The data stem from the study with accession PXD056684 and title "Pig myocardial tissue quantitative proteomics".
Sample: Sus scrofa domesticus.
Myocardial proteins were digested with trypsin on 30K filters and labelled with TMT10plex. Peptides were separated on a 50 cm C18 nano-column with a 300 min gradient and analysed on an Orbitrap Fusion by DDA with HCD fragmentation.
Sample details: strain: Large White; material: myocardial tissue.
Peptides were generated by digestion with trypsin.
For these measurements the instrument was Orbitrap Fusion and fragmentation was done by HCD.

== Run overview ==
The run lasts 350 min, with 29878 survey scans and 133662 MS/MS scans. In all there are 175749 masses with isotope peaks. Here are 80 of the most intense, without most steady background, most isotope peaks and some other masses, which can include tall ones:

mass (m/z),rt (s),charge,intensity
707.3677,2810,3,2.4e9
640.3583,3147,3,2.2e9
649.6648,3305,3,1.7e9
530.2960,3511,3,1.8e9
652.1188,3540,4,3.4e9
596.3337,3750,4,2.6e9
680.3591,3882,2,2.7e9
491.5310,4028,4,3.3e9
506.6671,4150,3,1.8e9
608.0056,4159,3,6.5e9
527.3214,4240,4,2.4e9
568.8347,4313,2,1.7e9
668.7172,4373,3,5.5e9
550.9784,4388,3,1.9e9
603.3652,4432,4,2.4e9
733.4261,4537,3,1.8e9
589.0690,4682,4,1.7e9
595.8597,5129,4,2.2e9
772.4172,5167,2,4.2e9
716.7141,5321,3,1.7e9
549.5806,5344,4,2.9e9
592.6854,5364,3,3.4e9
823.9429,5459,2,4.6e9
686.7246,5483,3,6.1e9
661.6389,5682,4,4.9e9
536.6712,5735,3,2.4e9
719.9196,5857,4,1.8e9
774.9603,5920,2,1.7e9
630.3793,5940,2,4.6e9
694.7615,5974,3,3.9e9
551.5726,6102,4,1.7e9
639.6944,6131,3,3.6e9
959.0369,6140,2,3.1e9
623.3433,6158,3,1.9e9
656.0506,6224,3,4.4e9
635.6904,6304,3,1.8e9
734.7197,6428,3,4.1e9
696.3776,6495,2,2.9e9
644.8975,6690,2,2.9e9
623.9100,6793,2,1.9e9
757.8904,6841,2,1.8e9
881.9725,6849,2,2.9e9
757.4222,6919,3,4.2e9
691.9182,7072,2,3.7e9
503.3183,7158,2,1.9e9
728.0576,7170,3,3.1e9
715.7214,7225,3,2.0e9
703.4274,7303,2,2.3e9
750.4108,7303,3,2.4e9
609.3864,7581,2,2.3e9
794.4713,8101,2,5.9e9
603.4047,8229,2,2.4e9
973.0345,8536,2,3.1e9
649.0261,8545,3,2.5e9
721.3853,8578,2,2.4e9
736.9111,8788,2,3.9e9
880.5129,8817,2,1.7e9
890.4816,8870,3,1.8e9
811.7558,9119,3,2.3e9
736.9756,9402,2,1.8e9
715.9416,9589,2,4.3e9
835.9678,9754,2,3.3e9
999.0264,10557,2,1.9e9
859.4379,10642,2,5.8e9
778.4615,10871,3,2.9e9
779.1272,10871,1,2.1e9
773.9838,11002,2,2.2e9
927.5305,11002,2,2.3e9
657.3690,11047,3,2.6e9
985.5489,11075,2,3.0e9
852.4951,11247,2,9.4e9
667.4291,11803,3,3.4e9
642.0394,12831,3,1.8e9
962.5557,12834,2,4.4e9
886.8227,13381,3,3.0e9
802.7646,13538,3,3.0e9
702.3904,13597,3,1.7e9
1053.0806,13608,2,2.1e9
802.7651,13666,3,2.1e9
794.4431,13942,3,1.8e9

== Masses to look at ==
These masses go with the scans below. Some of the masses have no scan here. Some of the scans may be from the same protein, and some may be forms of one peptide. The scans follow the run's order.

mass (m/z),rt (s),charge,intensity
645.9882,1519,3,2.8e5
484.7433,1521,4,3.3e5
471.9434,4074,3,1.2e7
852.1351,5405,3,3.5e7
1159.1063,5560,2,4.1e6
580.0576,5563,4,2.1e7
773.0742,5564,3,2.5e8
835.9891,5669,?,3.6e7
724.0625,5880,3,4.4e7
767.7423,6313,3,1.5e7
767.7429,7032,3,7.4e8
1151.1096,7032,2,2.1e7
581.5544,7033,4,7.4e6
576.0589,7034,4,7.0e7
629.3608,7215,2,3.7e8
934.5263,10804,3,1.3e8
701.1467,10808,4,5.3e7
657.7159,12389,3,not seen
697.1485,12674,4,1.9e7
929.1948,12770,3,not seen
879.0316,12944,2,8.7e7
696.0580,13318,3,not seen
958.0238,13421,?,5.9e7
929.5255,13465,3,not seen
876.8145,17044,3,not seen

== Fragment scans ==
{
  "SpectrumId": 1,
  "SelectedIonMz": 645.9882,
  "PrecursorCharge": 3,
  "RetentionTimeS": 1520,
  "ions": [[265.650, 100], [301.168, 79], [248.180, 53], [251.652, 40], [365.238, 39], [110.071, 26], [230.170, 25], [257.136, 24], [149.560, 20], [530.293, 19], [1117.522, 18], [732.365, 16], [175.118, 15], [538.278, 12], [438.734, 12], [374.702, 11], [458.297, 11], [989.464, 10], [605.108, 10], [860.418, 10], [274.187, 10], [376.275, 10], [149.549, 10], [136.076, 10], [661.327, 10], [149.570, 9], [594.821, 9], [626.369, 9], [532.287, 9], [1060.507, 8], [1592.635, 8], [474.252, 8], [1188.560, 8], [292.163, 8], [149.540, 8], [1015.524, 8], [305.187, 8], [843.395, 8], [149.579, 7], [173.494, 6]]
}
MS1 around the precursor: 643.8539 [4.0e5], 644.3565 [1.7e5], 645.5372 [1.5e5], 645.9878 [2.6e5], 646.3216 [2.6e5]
What each peak is: 175.118 = y1 +R; 532.287 = y5; 661.327 = y6 +E; 732.365 = y7 +A; 860.418 = y8 +Q; 989.464 = y9 +E; 1060.507 = y10 +A; 1117.522 = y11 +G; 1188.560 = y12 +A; 530.293 = b2 +(+229.16)-YH; 265.650 = b2^2+; 301.168 = b3^2+ +A; 374.702 = b4^2+ +F; 438.734 = b6^2+ +AG; 474.252 = b7^2+ +A; 843.395 = y8-17; 292.163 = b3-18^2+; 365.238 = a1; 110.071 = H immonium; 136.076 = Y immonium; 230.170 = intact tag
Peptide call: (+229.16)-YHAFAGAEQAETAANR
Reliability: high
Protein: F-actin cross-linking protein (ACTN2, F1RHL9)

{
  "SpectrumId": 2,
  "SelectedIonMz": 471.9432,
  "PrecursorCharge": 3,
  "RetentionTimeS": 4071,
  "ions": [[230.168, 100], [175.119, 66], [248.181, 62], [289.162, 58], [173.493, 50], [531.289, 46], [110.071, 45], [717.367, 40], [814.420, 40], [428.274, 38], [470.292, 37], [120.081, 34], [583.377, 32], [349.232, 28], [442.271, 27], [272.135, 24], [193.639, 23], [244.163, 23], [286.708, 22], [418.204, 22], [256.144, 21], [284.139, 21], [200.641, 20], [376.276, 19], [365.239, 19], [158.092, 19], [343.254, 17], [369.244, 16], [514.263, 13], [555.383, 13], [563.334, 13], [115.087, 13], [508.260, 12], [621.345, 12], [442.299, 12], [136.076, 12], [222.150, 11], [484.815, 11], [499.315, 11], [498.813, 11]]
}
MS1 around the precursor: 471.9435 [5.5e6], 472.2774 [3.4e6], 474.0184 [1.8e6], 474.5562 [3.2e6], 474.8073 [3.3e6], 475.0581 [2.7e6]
What each peak is: 175.119 = y1 +R; 289.162 = y2 +N; 418.204 = y3 +E; 531.289 = y4 +L; 717.367 = y5 +W; 814.420 = y6 +P; 193.639 = b1^2+ +(+229.16)-R; 244.163 = b2^2+ +T; 349.232 = b4^2+ +IP; 442.271 = b5^2+ +W; 498.813 = b6^2+ +L; 563.334 = b7^2+ +E; 158.092 = y1-17; 272.135 = y2-17; 514.263 = y4-17; 470.292 = b2-17; 583.377 = b3-17; 256.144 = int PW-28; 284.139 = int PW; 499.315 = b6^2+ iso1
Peptide call: (+229.16)-RTIPWLENR
Reliability: high
Protein: F-actin cross-linking protein (ACTN2, F1RHL9)

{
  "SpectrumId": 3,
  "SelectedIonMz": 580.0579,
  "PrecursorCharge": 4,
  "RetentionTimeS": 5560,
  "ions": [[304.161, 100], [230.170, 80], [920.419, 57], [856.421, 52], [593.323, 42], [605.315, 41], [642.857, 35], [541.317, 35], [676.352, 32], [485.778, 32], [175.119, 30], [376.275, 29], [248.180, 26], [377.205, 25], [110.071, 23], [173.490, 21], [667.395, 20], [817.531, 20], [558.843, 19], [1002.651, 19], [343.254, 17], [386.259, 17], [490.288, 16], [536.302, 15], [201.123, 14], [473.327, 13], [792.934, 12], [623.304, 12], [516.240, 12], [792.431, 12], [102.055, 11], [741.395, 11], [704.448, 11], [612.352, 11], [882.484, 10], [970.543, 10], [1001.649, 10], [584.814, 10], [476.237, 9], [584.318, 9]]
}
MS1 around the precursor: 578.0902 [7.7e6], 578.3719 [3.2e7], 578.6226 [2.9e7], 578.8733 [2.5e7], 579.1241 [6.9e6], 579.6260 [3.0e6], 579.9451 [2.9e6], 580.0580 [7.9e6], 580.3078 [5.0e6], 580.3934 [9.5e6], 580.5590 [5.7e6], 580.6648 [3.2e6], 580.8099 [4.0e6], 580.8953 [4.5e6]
What each peak is: 175.119 = y1 +R; 304.161 = y2 +E; 516.240 = y4 +PD; 970.543 = y6 +PK(+229.16); 485.778 = y6^2+; 536.302 = y7^2+ +T; 593.323 = y8^2+ +N; 642.857 = y9^2+ +V; 377.205 = b1 +(+229.16)-M(+15.99); 490.288 = b2 +L; 605.315 = b3 +D; 676.352 = b4 +A; 920.419 = b6 +ED; 584.318 = y8-18^2+; 584.814 = y8-17^2+; 541.317 = b3-64; 612.352 = b4-64; 741.395 = b5-64; 856.421 = b6-64; 667.395 = int PK(+229.16)PD; 102.055 = E immonium; 230.170 = intact tag
Peptide call: (+229.16)-M(+15.99)LDAEDIVNTPK(+229.16)PDER
Reliability: high
Protein: F-actin cross-linking protein (ACTN2, F1RHL9)

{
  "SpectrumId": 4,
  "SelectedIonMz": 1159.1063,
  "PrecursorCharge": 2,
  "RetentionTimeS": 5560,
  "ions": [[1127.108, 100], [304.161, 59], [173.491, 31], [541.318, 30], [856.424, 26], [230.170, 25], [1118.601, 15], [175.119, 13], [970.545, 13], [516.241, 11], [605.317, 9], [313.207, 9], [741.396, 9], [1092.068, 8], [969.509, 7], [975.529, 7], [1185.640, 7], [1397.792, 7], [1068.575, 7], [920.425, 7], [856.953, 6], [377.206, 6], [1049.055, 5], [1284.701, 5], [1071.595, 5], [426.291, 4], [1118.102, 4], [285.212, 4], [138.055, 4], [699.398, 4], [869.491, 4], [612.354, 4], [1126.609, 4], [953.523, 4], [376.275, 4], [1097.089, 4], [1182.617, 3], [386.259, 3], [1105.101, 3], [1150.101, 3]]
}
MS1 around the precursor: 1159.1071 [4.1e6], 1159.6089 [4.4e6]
Same neutral mass as scan 3, at another charge and at about the same time. The peaks in common include scan 3's b1, b3, b6, y1, y2, y4 and y6.
What each peak is: 175.119 = y1 +R; 304.161 = y2 +E; 516.241 = y4 +PD; 970.545 = y6 +PK(+229.16); 1071.595 = y7 +T; 1185.640 = y8 +N; 1284.701 = y9 +V; 1397.792 = y10 +I; 699.398 = y10^2+; 856.953 = y13^2+ +AED; 377.206 = b1 +(+229.16)-M(+15.99); 605.317 = b3 +LD; 920.425 = b6 +AED; 953.523 = y6-17; 426.291 = b2-64; 541.318 = b3-64; 612.354 = b4-64; 741.396 = b5-64; 856.424 = b6-64; 969.509 = b7-64; 1068.575 = b8-64; 1182.617 = b9-64; 1127.108 = parent-64^2+; 1150.101 = parent-18^2+; 230.170 = intact tag
Peptide call: (+229.16)-M(+15.99)LDAEDIVNTPK(+229.16)PDER
Reliability: high
Protein: F-actin cross-linking protein (ACTN2, F1RHL9)

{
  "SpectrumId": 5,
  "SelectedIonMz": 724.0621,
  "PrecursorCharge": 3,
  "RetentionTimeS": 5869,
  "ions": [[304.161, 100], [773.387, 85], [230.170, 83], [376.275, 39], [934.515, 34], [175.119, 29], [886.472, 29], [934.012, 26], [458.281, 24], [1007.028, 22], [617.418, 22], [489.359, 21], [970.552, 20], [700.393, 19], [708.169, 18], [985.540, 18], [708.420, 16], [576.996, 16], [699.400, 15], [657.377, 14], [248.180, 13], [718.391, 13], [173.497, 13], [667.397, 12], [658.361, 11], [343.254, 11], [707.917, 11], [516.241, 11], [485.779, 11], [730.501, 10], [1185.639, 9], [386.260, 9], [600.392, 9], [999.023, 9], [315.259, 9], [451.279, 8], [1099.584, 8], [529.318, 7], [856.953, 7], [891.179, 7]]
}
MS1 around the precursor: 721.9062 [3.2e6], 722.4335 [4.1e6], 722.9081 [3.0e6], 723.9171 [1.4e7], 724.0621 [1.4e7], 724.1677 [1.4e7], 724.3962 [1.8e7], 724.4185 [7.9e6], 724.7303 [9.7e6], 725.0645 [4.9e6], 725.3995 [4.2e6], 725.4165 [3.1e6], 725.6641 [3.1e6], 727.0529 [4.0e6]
Compared with scan 4, the neutral mass is about 147.03 Da lighter. Recurring here: scan 4's y1, y2, y4, y6, y8, y10^2+ and y13^2+. Moved by the same mass: scan 4's b3 to 458.281 (b2 here), b6 to 773.387 (b5 here).
What each peak is: 175.119 = y1 +R; 304.161 = y2 +E; 516.241 = y4 +PD; 970.552 = y6 +PK(+229.16); 485.779 = y6^2+; 1185.639 = y8 +NT; 699.400 = y10^2+ +IV; 856.953 = y13^2+ +AED; 343.254 = b1 +(+229.16)-L; 458.281 = b2 +D; 529.318 = b3 +A; 658.361 = b4 +E; 773.387 = b5 +D; 886.472 = b6 +I; 985.540 = b7 +V; 1099.584 = b8 +N; 934.012 = b13^2+; 315.259 = a1; 718.391 = parent-17^3+; 667.397 = int PK(+229.16)PD; 230.170 = intact tag; 934.515 = b13^2+ iso1
Peptide call: (+229.16)-LDAEDIVNTPK(+229.16)PDER
Reliability: high
Protein: F-actin cross-linking protein (ACTN2, F1RHL9)

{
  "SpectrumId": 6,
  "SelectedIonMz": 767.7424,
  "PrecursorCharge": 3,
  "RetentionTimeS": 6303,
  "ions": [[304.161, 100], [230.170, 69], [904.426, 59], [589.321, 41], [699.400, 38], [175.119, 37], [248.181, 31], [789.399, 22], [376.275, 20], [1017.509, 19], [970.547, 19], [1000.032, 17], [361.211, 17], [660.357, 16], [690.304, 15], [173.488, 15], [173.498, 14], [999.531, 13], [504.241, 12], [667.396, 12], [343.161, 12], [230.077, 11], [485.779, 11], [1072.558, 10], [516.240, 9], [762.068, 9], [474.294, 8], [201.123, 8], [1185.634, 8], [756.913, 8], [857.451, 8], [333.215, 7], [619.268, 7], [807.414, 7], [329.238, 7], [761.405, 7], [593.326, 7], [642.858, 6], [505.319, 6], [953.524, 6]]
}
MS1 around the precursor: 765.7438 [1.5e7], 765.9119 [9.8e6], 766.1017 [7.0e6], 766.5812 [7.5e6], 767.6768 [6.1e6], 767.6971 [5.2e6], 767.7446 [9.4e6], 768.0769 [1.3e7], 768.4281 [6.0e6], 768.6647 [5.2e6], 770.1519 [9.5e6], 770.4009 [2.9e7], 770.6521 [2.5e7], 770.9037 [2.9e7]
Compared with scan 4, the neutral mass is about 15.99 Da lighter. The peaks in common include that scan's y1, y2, y4, y6, y8 and y10^2+. Shifted by that mass: scan 4's b1 to 361.211, b3 to 589.321, b6 to 904.426.
What each peak is: 175.119 = y1 +R; 304.161 = y2 +E; 516.240 = y4 +PD; 970.547 = y6 +PK(+229.16); 485.779 = y6^2+; 1185.634 = y8 +NT; 593.326 = y8^2+; 642.858 = y9^2+ +V; 699.400 = y10^2+ +I; 756.913 = y11^2+ +D; 361.211 = b1 +(+229.16)-M; 474.294 = b2 +L; 589.321 = b3 +D; 660.357 = b4 +A; 789.399 = b5 +E; 904.426 = b6 +D; 1017.509 = b7 +I; 999.531 = b14^2+; 953.524 = y6-17; 333.215 = a1; 761.405 = a5; 762.068 = parent-17^3+; 667.396 = int PK(+229.16)PD; 230.170 = intact tag; 1000.032 = b14^2+ iso1
Peptide call: (+229.16)-MLDAEDIVNTPK(+229.16)PDER
Reliability: high
Protein: F-actin cross-linking protein (ACTN2, F1RHL9)

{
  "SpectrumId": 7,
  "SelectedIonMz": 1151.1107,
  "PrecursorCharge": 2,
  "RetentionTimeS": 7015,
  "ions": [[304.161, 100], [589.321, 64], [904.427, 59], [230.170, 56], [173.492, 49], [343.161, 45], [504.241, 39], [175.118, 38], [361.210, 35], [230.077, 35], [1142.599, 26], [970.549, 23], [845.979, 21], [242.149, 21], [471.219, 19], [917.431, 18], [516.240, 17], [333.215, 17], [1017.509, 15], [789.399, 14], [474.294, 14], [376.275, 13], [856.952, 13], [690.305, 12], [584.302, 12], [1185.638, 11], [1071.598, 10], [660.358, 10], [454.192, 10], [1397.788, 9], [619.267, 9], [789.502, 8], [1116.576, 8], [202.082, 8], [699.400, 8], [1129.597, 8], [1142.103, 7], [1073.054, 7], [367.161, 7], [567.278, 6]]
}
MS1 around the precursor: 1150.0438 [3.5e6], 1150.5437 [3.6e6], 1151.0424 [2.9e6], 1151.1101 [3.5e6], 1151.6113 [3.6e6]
Same neutral mass as scan 6, at another charge, but 12 min later. The peaks in common include scan 6's b6, b7, y1, y2, y4, y6, y8 and y10^2+.
What each peak is: 175.118 = y1 +R; 304.161 = y2 +E; 516.240 = y4 +PD; 970.549 = y6 +PK(+229.16); 1071.598 = y7 +T; 1185.638 = y8 +N; 1397.788 = y10 +IV; 699.400 = y10^2+; 856.952 = y13^2+ +AED; 361.210 = b1 +(+229.16)-M; 474.294 = b2 +L; 589.321 = b3 +D; 660.358 = b4 +A; 789.399 = b5 +E; 904.427 = b6 +D; 1017.509 = b7 +I; 1116.576 = b8 +V; 333.215 = a1; 1142.103 = parent-18^2+; 1142.599 = parent-17^2+; 230.170 = intact tag
Peptide call: (+229.16)-MLDAEDIVNTPK(+229.16)PDER
Reliability: high
Protein: F-actin cross-linking protein (ACTN2, F1RHL9)

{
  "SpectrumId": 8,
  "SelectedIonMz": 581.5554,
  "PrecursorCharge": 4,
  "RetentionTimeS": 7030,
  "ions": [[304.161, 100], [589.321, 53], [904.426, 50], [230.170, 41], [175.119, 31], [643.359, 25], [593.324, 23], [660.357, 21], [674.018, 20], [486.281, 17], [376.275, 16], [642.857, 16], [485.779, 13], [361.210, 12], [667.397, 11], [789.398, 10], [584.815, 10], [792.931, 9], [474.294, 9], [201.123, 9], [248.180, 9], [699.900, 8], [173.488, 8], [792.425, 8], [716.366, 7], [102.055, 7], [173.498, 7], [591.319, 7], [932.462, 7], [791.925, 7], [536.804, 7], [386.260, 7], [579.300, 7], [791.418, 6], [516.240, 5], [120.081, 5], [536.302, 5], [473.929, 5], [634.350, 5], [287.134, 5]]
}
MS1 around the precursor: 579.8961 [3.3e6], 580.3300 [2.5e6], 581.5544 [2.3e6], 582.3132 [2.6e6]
What each peak is: no ion series assigned
Peptide call: unidentified

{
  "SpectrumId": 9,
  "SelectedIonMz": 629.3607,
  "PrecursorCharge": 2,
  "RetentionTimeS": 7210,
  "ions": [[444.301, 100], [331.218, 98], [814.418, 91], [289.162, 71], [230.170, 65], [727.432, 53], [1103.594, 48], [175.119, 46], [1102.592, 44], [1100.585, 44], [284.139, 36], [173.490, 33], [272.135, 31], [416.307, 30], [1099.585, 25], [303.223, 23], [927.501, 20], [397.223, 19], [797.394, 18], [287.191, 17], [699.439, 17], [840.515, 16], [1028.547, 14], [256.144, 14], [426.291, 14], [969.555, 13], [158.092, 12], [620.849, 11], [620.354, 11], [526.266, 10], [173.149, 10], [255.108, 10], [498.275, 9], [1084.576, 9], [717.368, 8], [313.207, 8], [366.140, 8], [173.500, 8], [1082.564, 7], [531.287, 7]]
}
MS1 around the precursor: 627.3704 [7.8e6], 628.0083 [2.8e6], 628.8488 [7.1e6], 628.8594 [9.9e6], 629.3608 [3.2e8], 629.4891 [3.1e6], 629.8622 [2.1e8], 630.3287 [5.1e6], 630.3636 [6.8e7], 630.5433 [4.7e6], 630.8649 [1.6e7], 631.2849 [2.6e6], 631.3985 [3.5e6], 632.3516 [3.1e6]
Relative to scan 2, this peptide measures about 156.10 Da lighter. Shared peaks include that scan's y1, y2, y4, y5 and y6.
What each peak is: 175.119 = y1 +R; 289.162 = y2 +N; 531.287 = y4 +LE; 717.368 = y5 +W; 814.418 = y6 +P; 927.501 = y7 +I; 331.218 = b1 +(+229.16)-T; 444.301 = b2 +I; 727.432 = b4 +PW; 840.515 = b5 +L; 969.555 = b6 +E; 158.092 = y1-17; 272.135 = y2-17; 797.394 = y6-17; 426.291 = b2-18; 303.223 = a1; 416.307 = a2; 699.439 = a4; 620.354 = parent-18^2+; 620.849 = parent-17^2+; 256.144 = int PW-28; 284.139 = int PW; 397.223 = int IPW; 526.266 = int PWLE; 230.170 = intact tag
Peptide call: (+229.16)-TIPWLENR
Reliability: high
Protein: F-actin cross-linking protein (ACTN2, F1RHL9)

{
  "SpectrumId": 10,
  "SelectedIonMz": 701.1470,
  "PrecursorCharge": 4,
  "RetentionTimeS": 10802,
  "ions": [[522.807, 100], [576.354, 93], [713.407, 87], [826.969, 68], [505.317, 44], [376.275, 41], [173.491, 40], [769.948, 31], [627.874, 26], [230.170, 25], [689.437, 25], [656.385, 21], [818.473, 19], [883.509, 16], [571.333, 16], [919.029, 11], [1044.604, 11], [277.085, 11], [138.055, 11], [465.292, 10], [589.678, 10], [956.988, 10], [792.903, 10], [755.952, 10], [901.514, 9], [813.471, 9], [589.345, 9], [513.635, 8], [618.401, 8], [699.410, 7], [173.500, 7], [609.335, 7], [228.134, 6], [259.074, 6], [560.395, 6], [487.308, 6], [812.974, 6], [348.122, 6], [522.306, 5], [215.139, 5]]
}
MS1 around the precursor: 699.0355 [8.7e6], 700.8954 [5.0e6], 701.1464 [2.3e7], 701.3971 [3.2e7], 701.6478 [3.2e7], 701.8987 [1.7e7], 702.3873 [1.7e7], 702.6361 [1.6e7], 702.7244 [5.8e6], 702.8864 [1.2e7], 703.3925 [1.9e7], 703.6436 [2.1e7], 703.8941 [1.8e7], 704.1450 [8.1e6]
What each peak is: 376.275 = y1 +K(+229.16); 505.317 = y2 +E; 576.354 = y3 +A; 689.437 = y4 +I; 818.473 = y5 +E; 465.292 = b4^2+; 1044.604 = b5 +D; 522.807 = b5^2+; 571.333 = b6^2+ +P; 627.874 = b7^2+ +I; 656.385 = b8^2+ +G; 713.407 = b9^2+ +N; 769.948 = b10^2+ +I; 826.969 = b11^2+ +N; 883.509 = b12^2+ +L; 919.029 = b13^2+ +A; 487.308 = y2-18; 901.514 = y6-64; 228.134 = int NI; 259.074 = int M(+15.99)E-18; 277.085 = int M(+15.99)E; 348.122 = int AM(+15.99)E; 609.335 = int PIGNIN; 230.170 = intact tag
Peptide call: (+229.16)-LNK(+229.16)DDPIGNINLAM(+15.99)EIAEK(+229.16)
Reliability: high
Protein: F-actin cross-linking protein (ACTN2, F1RHL9)

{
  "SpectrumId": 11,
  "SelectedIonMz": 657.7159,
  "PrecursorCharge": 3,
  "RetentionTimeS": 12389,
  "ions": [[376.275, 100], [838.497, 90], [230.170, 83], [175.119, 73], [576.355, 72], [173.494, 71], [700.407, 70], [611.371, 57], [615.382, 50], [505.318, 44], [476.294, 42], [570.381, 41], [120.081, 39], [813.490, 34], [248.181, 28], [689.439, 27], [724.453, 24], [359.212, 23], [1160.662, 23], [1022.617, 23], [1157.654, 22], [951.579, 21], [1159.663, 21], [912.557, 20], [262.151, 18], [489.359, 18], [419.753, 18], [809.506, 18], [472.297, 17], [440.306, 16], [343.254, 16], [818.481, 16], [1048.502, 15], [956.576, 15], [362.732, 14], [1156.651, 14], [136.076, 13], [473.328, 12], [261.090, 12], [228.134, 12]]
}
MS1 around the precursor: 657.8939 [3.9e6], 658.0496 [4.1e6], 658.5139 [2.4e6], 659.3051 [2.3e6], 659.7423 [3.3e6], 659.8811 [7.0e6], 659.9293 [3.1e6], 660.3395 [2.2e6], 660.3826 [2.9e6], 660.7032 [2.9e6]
Against scan 10, the neutral mass is about 830.43 Da lighter. Recurring here: that scan's y1, y2, y3, y4 and y5.
What each peak is: 376.275 = y1 +K(+229.16); 505.318 = y2 +E; 576.355 = y3 +A; 689.439 = y4 +I; 818.481 = y5 +E; 440.306 = b2 +(+229.16)-PI; 611.371 = b4 +GN; 724.453 = b5 +I; 838.497 = b6 +N; 951.579 = b7 +L; 1022.617 = b8 +A; 230.170 = intact tag
Peptide call: (+229.16)-PIGNINLAMEIAEK(+229.16)
Reliability: high
Protein: F-actin cross-linking protein (ACTN2, F1RHL9)

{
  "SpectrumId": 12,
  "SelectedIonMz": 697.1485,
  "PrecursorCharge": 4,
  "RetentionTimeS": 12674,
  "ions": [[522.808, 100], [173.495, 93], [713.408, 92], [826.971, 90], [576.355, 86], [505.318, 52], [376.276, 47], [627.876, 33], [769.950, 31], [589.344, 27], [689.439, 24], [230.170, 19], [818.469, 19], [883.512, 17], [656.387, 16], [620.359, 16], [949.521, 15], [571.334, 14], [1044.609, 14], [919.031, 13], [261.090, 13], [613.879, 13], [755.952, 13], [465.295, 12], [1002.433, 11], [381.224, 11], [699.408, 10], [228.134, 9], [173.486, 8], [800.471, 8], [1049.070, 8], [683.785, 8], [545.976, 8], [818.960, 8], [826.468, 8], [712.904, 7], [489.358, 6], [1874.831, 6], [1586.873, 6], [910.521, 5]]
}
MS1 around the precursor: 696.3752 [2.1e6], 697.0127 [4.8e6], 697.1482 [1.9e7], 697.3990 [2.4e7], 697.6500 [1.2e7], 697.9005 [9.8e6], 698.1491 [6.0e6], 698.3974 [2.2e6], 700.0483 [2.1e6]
Against scan 10, this peptide measures about 15.99 Da lighter. Shared peaks include that scan's b10^2+, b11^2+, b12^2+, b13^2+, y1, y2, y3 and y4.
What each peak is: 376.276 = y1 +K(+229.16); 505.318 = y2 +E; 576.355 = y3 +A; 689.439 = y4 +I; 949.521 = y6 +ME; 465.295 = b4^2+; 1044.609 = b5 +D; 522.808 = b5^2+; 571.334 = b6^2+ +P; 627.876 = b7^2+ +I; 656.387 = b8^2+ +G; 713.408 = b9^2+ +N; 769.950 = b10^2+ +I; 826.971 = b11^2+ +N; 883.512 = b12^2+ +L; 919.031 = b13^2+ +A; 1049.070 = b15^2+ +ME; 800.471 = y5-18; 910.521 = b13-17^2+; 228.134 = int NI; 261.090 = int ME; 230.170 = intact tag
Peptide call: (+229.16)-LNK(+229.16)DDPIGNINLAMEIAEK(+229.16)
Reliability: high
Protein: F-actin cross-linking protein (ACTN2, F1RHL9)

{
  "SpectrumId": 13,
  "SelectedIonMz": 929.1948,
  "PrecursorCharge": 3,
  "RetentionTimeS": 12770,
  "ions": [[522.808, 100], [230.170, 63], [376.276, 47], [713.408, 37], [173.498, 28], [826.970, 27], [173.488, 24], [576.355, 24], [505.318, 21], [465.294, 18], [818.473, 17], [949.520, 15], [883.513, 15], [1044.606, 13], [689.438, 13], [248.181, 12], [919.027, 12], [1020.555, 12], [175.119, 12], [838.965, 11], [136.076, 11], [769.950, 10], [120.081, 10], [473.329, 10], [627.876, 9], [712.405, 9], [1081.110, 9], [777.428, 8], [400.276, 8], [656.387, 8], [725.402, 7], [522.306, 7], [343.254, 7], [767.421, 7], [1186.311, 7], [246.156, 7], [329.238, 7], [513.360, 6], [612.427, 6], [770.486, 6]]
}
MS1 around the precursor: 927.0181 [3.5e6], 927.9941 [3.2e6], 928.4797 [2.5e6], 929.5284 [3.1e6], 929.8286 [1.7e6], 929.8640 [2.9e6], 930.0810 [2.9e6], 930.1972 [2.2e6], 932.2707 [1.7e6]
Same neutral mass as scan 12, at another charge, but 2 min later. Recurring here: that scan's b11^2+, b12^2+, b13^2+, y1, y2, y3, y4 and y6.
What each peak is: 376.276 = y1 +K(+229.16); 505.318 = y2 +E; 576.355 = y3 +A; 689.438 = y4 +I; 949.520 = y6 +ME; 1020.555 = y7 +A; 343.254 = b1 +(+229.16)-L; 465.294 = b4^2+ +NK(+229.16)D; 1044.606 = b5 +D; 522.808 = b5^2+; 627.876 = b7^2+ +PI; 656.387 = b8^2+ +G; 713.408 = b9^2+ +N; 769.950 = b10^2+ +I; 826.970 = b11^2+ +N; 883.513 = b12^2+ +L; 919.027 = b13^2+ +A; 230.170 = intact tag
Peptide call: (+229.16)-LNK(+229.16)DDPIGNINLAMEIAEK(+229.16)
Reliability: high
Protein: F-actin cross-linking protein (ACTN2, F1RHL9)

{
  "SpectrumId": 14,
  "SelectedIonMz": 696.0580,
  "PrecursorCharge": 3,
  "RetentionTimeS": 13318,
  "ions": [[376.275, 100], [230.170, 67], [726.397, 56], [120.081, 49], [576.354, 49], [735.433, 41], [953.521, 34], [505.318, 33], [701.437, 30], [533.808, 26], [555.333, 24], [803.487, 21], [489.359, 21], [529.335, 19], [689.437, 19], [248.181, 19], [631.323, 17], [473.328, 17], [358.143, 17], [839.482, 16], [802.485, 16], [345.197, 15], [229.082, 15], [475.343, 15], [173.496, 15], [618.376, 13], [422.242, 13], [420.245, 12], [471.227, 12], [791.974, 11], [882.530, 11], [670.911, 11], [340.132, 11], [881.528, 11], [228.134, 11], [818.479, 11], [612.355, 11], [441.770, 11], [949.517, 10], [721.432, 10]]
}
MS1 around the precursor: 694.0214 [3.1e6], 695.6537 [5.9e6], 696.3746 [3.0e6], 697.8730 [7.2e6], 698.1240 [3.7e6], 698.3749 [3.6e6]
Relative to scan 11, the neutral mass is about 115.03 Da heavier. The peaks in common include that scan's y1, y2, y3, y4 and y5. Moved by the same mass: scan 11's b2 to 555.333 (b3 here), b4 to 726.397 (b5 here), b5 to 839.482 (b6 here), b6 to 953.521 (b7 here).
What each peak is: 376.275 = y1 +K(+229.16); 505.318 = y2 +E; 576.354 = y3 +A; 689.437 = y4 +I; 818.479 = y5 +E; 949.517 = y6 +M; 345.197 = b1 +(+229.16)-D; 555.333 = b3 +PI; 612.355 = b4 +G; 726.397 = b5 +N; 839.482 = b6 +I; 953.521 = b7 +N; 228.134 = int NI; 230.170 = intact tag
Peptide call: (+229.16)-DPIGNINLAMEIAEK(+229.16)
Reliability: high
Protein: F-actin cross-linking protein (ACTN2, F1RHL9)

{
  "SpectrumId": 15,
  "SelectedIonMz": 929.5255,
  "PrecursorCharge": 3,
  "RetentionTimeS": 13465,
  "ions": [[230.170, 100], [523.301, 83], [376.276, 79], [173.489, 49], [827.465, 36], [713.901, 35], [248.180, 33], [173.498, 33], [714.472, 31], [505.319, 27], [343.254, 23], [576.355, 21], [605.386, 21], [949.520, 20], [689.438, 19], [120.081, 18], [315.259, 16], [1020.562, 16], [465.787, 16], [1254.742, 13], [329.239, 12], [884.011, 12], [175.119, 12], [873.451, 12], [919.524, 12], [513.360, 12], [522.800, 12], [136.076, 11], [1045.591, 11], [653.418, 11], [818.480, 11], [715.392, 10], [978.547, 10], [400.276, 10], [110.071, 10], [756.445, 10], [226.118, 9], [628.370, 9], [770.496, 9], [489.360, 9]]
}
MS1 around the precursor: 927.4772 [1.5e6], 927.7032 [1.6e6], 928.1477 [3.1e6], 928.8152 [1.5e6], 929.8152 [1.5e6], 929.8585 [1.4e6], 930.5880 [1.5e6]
Relative to scan 12, this peptide measures about 0.99 Da heavier. The peaks in common include scan 12's y1, y2, y3, y4 and y6. Shifted by that mass, divided by the ion's charge: that scan's b4^2+ to 465.787, b5 to 1045.591, b5^2+ to 523.301, b7^2+ to 628.370, b9^2+ to 713.901.
What each peak is: 376.276 = y1 +K(+229.16); 505.319 = y2 +E; 576.355 = y3 +A; 689.438 = y4 +I; 818.480 = y5 +E; 949.520 = y6 +M; 1020.562 = y7 +A; 343.254 = b1 +(+229.16)-L; 465.787 = b4^2+ +N(+0.98)K(+229.16)D; 1045.591 = b5 +D; 523.301 = b5^2+; 628.370 = b7^2+ +PI; 713.901 = b9^2+ +GN; 827.465 = b11^2+ +IN; 884.011 = b12^2+ +L; 919.524 = b13^2+ +A; 315.259 = a1; 230.170 = intact tag
Peptide call: (+229.16)-LN(+0.98)K(+229.16)DDPIGNINLAMEIAEK(+229.16)
Reliability: fairly high
Protein: F-actin cross-linking protein (ACTN2, F1RHL9)

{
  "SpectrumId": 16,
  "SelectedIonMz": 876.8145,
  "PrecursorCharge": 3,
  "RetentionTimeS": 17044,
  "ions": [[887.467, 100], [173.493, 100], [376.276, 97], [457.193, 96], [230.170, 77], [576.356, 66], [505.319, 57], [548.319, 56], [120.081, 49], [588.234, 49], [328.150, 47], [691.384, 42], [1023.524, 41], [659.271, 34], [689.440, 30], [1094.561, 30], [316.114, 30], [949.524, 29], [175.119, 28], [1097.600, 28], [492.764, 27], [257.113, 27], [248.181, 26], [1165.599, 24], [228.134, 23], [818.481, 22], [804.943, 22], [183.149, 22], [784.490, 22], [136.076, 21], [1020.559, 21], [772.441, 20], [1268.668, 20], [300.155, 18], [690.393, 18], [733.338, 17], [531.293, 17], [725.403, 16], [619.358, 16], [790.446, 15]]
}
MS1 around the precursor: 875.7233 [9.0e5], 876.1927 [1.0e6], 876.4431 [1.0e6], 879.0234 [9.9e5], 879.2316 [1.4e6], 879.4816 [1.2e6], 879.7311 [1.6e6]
Compared with scan 13, the neutral mass is about 157.14 Da lighter. The peaks in common include that scan's y1, y2, y3, y4, y6 and y7. Moved by the same mass, divided by the ion's charge: that scan's b5 to 887.467, b10^2+ to 691.384, b12^2+ to 804.943.
What each peak is: 376.276 = y1 +K(+229.16); 505.319 = y2 +E; 576.356 = y3 +A; 689.440 = y4 +I; 818.481 = y5 +E; 949.524 = y6 +M; 1020.559 = y7 +A; 772.441 = b4; 887.467 = b5 +D; 492.764 = b6^2+ +P; 1097.600 = b7 +I; 1268.668 = b9 +GN; 691.384 = b10^2+ +I; 804.943 = b12^2+ +NL; 230.170 = intact tag
Peptide call: (+229.16)-LNK(+72.02)DDPIGNINLAMEIAEK(+229.16)
Reliability: medium
Protein: F-actin cross-linking protein (ACTN2, F1RHL9), if the peptide is right

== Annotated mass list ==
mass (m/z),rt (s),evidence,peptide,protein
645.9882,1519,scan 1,(+229.16)-YHAFAGAEQAETAANR,ACTN2
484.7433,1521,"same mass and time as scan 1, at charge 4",(+229.16)-YHAFAGAEQAETAANR,ACTN2
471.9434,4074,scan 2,(+229.16)-RTIPWLENR,ACTN2
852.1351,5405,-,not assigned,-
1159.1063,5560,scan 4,(+229.16)-M(+15.99)LDAEDIVNTPK(+229.16)PDER,ACTN2
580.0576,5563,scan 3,(+229.16)-M(+15.99)LDAEDIVNTPK(+229.16)PDER,ACTN2
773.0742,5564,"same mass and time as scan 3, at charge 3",(+229.16)-M(+15.99)LDAEDIVNTPK(+229.16)PDER,ACTN2
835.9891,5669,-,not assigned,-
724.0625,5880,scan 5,(+229.16)-LDAEDIVNTPK(+229.16)PDER,ACTN2
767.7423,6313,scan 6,(+229.16)-MLDAEDIVNTPK(+229.16)PDER,ACTN2
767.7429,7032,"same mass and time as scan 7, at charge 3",(+229.16)-MLDAEDIVNTPK(+229.16)PDER,ACTN2
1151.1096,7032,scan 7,(+229.16)-MLDAEDIVNTPK(+229.16)PDER,ACTN2
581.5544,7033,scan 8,not assigned,-
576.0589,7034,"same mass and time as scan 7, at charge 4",(+229.16)-MLDAEDIVNTPK(+229.16)PDER,ACTN2
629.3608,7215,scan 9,(+229.16)-TIPWLENR,ACTN2
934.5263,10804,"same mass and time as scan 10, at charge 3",(+229.16)-LNK(+229.16)DDPIGNINLAM(+15.99)EIAEK(+229.16),ACTN2
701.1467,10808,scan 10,(+229.16)-LNK(+229.16)DDPIGNINLAM(+15.99)EIAEK(+229.16),ACTN2
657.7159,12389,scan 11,(+229.16)-PIGNINLAMEIAEK(+229.16),ACTN2
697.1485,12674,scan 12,(+229.16)-LNK(+229.16)DDPIGNINLAMEIAEK(+229.16),ACTN2
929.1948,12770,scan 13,(+229.16)-LNK(+229.16)DDPIGNINLAMEIAEK(+229.16),ACTN2
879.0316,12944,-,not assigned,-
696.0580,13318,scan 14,(+229.16)-DPIGNINLAMEIAEK(+229.16),ACTN2
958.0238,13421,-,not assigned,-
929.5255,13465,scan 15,(+229.16)-LN(+0.98)K(+229.16)DDPIGNINLAMEIAEK(+229.16),ACTN2
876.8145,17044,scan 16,(+229.16)-LNK(+72.02)DDPIGNINLAMEIAEK(+229.16) (uncertain),"ACTN2, if the peptide is right"

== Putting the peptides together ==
- Scans 1, 2, 3, 4, 5, 6, 7, 9, 10, 11, 12, 13, 14 and 15: 8 peptides of F-actin cross-linking protein (ACTN2, F1RHL9). These scans cover residues 203-221, 228-243, 253-268 and 299-307 of its 894 residues. Scan 16 may belong here too.